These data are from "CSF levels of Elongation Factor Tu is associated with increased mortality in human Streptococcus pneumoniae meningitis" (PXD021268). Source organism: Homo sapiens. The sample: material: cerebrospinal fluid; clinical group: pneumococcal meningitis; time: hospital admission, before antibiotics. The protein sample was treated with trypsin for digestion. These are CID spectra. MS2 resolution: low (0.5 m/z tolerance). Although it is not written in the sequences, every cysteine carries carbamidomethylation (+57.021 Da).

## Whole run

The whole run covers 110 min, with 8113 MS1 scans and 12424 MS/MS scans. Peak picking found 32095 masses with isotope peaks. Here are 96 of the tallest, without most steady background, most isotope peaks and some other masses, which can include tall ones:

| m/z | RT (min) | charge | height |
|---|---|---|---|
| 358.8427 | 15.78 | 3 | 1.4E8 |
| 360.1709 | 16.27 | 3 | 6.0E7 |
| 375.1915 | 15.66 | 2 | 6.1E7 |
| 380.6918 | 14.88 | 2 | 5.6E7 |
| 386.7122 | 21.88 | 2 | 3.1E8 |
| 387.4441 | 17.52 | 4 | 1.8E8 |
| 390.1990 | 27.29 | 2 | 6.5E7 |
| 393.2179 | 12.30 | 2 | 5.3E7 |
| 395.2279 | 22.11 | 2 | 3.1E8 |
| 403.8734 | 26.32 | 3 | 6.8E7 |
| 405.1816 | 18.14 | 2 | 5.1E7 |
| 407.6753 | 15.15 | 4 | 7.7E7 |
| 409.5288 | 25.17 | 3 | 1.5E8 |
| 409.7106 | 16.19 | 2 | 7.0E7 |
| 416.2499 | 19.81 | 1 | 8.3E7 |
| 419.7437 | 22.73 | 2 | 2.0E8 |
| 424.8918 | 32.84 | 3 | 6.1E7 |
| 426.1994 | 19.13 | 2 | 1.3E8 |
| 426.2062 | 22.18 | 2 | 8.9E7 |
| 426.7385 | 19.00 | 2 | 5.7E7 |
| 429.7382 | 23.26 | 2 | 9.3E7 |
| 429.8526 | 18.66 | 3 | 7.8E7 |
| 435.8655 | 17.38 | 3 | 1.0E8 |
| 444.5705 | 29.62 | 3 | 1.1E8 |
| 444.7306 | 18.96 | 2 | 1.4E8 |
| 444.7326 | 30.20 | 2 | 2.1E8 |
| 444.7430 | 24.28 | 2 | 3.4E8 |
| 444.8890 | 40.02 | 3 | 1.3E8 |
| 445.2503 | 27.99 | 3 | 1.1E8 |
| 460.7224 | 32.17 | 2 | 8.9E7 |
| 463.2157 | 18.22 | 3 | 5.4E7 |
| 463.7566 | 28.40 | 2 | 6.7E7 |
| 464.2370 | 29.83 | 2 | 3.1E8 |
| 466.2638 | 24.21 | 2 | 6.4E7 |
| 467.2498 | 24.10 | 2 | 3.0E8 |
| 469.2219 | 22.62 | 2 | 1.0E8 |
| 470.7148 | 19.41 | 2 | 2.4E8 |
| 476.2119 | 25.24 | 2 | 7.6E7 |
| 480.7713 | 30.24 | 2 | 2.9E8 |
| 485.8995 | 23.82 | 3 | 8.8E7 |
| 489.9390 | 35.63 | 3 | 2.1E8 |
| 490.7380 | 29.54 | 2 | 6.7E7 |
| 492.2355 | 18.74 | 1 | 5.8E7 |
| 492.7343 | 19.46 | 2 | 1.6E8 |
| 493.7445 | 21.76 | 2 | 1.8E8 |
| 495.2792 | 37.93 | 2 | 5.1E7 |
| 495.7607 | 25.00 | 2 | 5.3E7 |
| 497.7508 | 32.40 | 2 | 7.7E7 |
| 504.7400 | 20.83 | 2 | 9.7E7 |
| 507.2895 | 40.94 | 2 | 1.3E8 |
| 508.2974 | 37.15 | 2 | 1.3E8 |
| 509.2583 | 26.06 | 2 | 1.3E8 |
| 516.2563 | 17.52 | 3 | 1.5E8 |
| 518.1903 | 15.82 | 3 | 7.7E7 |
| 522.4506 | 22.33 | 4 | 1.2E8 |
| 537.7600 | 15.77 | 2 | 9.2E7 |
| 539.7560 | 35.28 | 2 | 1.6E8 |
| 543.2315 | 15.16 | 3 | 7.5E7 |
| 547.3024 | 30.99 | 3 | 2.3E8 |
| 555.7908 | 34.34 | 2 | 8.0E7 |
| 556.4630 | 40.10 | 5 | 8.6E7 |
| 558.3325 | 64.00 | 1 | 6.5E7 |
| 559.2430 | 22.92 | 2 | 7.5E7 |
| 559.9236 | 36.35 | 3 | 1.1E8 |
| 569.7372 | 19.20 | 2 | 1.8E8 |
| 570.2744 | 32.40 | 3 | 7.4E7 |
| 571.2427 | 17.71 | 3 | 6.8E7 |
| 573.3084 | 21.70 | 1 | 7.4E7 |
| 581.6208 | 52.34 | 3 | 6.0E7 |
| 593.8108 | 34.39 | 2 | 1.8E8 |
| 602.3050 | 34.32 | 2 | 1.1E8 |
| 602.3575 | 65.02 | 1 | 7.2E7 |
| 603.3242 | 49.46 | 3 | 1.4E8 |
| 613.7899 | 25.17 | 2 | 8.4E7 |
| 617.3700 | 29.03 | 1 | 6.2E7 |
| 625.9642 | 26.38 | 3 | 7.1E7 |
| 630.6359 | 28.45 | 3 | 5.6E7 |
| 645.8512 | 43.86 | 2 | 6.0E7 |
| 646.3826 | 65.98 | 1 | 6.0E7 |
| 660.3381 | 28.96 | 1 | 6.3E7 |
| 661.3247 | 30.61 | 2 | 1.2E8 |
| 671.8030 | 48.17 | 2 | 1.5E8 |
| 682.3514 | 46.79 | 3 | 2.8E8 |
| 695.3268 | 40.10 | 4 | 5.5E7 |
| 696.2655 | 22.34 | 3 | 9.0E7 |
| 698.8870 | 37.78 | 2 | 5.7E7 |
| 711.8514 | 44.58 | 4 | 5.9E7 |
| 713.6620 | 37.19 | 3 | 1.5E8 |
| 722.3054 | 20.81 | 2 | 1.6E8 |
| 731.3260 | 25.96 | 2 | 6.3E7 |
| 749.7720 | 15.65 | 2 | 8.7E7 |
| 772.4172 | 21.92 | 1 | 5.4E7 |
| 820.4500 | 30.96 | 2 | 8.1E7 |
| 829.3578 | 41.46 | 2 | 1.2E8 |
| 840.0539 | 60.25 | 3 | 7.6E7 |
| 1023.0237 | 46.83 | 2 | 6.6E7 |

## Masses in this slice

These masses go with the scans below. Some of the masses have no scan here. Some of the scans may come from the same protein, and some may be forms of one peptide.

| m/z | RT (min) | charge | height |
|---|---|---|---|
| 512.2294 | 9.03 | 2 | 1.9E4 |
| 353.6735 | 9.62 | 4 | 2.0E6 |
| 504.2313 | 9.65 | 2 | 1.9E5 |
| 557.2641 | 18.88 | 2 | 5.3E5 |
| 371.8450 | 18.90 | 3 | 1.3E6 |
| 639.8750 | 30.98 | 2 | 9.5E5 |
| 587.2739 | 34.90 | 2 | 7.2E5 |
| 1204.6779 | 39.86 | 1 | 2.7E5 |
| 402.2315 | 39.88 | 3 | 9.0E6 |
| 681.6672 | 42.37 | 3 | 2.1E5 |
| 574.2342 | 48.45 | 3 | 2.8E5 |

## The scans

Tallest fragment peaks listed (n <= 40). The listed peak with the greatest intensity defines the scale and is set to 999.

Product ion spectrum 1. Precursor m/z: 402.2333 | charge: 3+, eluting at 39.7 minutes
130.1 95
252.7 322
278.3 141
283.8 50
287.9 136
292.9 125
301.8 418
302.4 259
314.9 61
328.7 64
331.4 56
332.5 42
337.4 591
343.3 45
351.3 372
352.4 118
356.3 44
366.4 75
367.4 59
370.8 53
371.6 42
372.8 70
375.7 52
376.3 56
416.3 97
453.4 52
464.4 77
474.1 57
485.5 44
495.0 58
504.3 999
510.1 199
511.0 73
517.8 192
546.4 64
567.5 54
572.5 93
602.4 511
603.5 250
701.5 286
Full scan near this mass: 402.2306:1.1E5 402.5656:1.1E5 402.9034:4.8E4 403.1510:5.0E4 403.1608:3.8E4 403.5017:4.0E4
Fragment annotation: 278.3 -> y2+ +MK | 602.4 -> y5+ +PVK | 301.8 -> y5++ | 701.5 -> y6+ +V | 546.4 -> y9++ +YNL | 504.3 -> b4+ | 252.7 -> b4++ | 302.4 -> b5++ +V | 464.4 -> b8++ +PVK | 130.1 -> y1-NH3+
Best hit: IYNLVPVKMK - probable

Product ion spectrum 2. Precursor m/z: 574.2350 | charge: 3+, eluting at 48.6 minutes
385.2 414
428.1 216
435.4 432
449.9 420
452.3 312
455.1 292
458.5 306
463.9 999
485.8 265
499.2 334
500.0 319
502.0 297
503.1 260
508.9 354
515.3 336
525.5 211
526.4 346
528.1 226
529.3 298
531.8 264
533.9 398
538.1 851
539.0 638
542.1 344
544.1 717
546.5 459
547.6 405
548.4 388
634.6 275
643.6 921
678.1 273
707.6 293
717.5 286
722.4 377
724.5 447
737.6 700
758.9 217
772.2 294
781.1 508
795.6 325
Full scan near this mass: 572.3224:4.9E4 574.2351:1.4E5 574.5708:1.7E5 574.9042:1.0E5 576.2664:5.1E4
Fragment annotation: 435.4 -> y3+ +FLR | 724.5 -> y5+ +CE | 795.6 -> y6+ +A | 643.6 -> y10++ | 737.6 -> y12++ +TS | 781.1 -> y13++ +S | 463.9 -> b8++ | 499.2 -> b9++ +A | 717.5 -> b12++ +CEF | 678.1 -> y11-H2O++ | 772.2 -> y13-H2O++ | 455.1 -> b8-H2O++
Best hit: CSTSPLLEACEFLR + a calcium ion in place of two protons (+37.947 Da) (site open) - probable

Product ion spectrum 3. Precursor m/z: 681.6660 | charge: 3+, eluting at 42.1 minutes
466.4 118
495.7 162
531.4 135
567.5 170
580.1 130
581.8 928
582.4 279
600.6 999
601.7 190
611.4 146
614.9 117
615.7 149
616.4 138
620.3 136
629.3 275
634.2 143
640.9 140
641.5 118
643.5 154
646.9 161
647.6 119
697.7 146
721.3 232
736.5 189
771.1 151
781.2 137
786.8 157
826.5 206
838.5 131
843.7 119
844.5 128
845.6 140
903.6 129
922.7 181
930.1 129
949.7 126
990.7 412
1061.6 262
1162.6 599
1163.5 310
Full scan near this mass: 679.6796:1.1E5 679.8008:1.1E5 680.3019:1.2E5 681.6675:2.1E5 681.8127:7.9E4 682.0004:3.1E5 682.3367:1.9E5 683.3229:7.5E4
Fragment annotation: none made
Best hit: no reliable match

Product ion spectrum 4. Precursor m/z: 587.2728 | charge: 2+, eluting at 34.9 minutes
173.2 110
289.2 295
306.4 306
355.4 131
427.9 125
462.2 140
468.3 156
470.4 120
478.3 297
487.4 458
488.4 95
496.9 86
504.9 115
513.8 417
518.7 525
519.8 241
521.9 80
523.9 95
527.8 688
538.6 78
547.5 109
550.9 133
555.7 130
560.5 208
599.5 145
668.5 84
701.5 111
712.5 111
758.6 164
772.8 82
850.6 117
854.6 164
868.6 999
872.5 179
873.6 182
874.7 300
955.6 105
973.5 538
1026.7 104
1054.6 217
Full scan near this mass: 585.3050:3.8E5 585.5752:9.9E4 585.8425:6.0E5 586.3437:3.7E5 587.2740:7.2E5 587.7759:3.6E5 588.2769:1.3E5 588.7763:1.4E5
Fragment annotation: 306.4 -> y2+ +WT | 599.5 -> y5+ +HGV | 872.5 -> y7+ +CI | 973.5 -> y8+ +T | 487.4 -> y8++ | 868.6 -> b8+ | 1054.6 -> b9+ +W | 527.8 -> b9++ | 854.6 -> y7-H2O+ | 955.6 -> y8-H2O+ | 850.6 -> b8-H2O+ | 173.2 -> a2+ | 462.2 -> b4+ or y4+ | 712.5 -> y6+ or b6+
Best hit: SITCIHGVWT - confident

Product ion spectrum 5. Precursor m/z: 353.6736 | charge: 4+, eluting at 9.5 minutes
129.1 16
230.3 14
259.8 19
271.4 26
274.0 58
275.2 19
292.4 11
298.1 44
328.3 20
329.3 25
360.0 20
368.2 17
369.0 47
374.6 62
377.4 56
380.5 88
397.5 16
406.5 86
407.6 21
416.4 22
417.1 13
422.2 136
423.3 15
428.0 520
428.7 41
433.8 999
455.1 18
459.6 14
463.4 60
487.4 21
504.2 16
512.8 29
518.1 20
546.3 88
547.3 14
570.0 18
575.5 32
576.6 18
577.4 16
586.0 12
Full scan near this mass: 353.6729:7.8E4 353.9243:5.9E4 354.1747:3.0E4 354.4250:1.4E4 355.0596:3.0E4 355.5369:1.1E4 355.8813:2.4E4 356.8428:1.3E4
Fragment annotation: none made
Best hit: no confident match

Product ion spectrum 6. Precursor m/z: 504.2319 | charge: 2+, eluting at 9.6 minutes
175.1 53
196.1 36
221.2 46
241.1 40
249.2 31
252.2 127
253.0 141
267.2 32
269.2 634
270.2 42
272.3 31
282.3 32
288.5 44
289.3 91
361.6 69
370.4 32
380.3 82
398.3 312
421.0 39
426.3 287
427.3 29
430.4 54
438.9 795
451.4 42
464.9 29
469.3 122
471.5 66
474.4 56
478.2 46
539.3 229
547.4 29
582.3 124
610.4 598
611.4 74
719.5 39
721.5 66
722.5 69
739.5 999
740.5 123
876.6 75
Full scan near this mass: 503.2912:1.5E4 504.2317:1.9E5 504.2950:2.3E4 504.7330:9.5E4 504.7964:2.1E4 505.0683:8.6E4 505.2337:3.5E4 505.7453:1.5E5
Fragment annotation: 175.1 -> y1+ +R | 289.3 -> y2+ +N | 426.3 -> y3+ +H | 539.3 -> y4+ +L | 610.4 -> y5+ +A | 739.5 -> y6+ +E | 876.6 -> y7+ +H | 438.9 -> y7++ | 269.2 -> b2+ +MH | 398.3 -> b3+ +E | 469.3 -> b4+ +A | 582.3 -> b5+ +L | 719.5 -> b6+ +H | 272.3 -> y2-NH3+ | 721.5 -> y6-H2O+ | 722.5 -> y6-NH3+ | 252.2 -> b2-NH3+ | 380.3 -> b3-H2O+ | 241.1 -> a2+ | 427.3 -> y3+ M+1 | 611.4 -> y5+ M+1 | 740.5 -> y6+ M+1
Best hit: MHEALHNR - confident

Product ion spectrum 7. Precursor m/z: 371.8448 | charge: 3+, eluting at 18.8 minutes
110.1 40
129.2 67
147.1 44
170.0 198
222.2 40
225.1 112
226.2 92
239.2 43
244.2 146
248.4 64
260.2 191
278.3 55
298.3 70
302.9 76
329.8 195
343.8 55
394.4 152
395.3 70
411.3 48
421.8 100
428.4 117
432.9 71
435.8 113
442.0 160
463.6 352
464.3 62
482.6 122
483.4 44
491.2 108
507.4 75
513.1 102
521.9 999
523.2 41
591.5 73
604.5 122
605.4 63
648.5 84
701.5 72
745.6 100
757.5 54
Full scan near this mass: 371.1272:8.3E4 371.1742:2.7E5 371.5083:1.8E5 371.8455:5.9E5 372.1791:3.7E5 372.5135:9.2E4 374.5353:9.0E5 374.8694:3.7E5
Fragment annotation: 147.1 -> y1+ +K | 244.2 -> y2+ +P | 428.4 -> y4+ +AL | 591.5 -> y5+ +Y | 648.5 -> y6+ +G | 745.6 -> y7+ +P | 442.0 -> y8++ +H | 521.9 -> y9++ +C | 523.2 -> b5+ | 343.8 -> b6++ +Y | 757.5 -> b7+ +A | 435.8 -> b8++ +L | 129.2 -> y1-H2O+ | 411.3 -> y4-NH3+ | 110.1 -> immonium H
Best hit: ACHPGYALPK - confident

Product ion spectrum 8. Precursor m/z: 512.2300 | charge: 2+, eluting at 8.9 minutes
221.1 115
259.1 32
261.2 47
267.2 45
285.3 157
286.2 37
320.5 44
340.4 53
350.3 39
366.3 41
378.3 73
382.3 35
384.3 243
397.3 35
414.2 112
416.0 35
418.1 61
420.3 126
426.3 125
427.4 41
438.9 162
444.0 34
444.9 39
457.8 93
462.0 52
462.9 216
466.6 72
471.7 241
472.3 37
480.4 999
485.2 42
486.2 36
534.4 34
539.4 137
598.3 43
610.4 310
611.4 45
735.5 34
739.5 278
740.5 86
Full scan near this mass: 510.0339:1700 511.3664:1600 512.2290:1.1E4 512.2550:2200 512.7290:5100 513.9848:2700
Compared with scan 6, this peptide measures about 16.00 Da heavier. The peaks in common include that scan's y3+, y4+, y5+, y6+ and y7++. Moved by the same mass: scan 6's b2+ to 285.3, b3+ to 414.2, b4+ to 485.2, b5+ to 598.3, b6+ to 735.5.
Fragment annotation: 426.3 -> y3+ +HNR | 539.4 -> y4+ +L | 610.4 -> y5+ +A | 739.5 -> y6+ +E | 438.9 -> y7++ +H | 285.3 -> b2+ +M[+15.9949]H | 414.2 -> b3+ +E | 485.2 -> b4+ +A | 598.3 -> b5+ +L | 735.5 -> b6+ +H | 267.2 -> b2-H2O+ | 427.4 -> y3+ M+1 | 611.4 -> y5+ M+1 | 740.5 -> y6+ M+1
Best hit: M[+15.9949]HEALHNR - confident

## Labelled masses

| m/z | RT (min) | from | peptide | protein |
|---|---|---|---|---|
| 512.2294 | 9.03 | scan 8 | M[+15.9949]HEALHNR | IGHG3 |
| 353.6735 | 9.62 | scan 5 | unknown | - |
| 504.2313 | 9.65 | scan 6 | MHEALHNR | IGHG3 |
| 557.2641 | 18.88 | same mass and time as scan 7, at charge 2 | ACHPGYALPK | CFH |
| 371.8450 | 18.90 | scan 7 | ACHPGYALPK | CFH |
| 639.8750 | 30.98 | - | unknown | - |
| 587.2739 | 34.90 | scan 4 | SITCIHGVWT | CFH |
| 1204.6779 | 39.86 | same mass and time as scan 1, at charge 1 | IYNLVPVKMK | C9 |
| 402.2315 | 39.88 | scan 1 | IYNLVPVKMK | C9 |
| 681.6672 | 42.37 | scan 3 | unknown | - |
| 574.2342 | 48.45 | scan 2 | CSTSPLLEACEFLR + a calcium ion in place of two protons (+37.947 Da) (site open) | LTF |

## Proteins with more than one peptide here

- Scans 4 and 7: 2 peptides of Complement factor H (CFH, P08603). These scans cover residues 415-424 and 730-739 of its 1231 residues.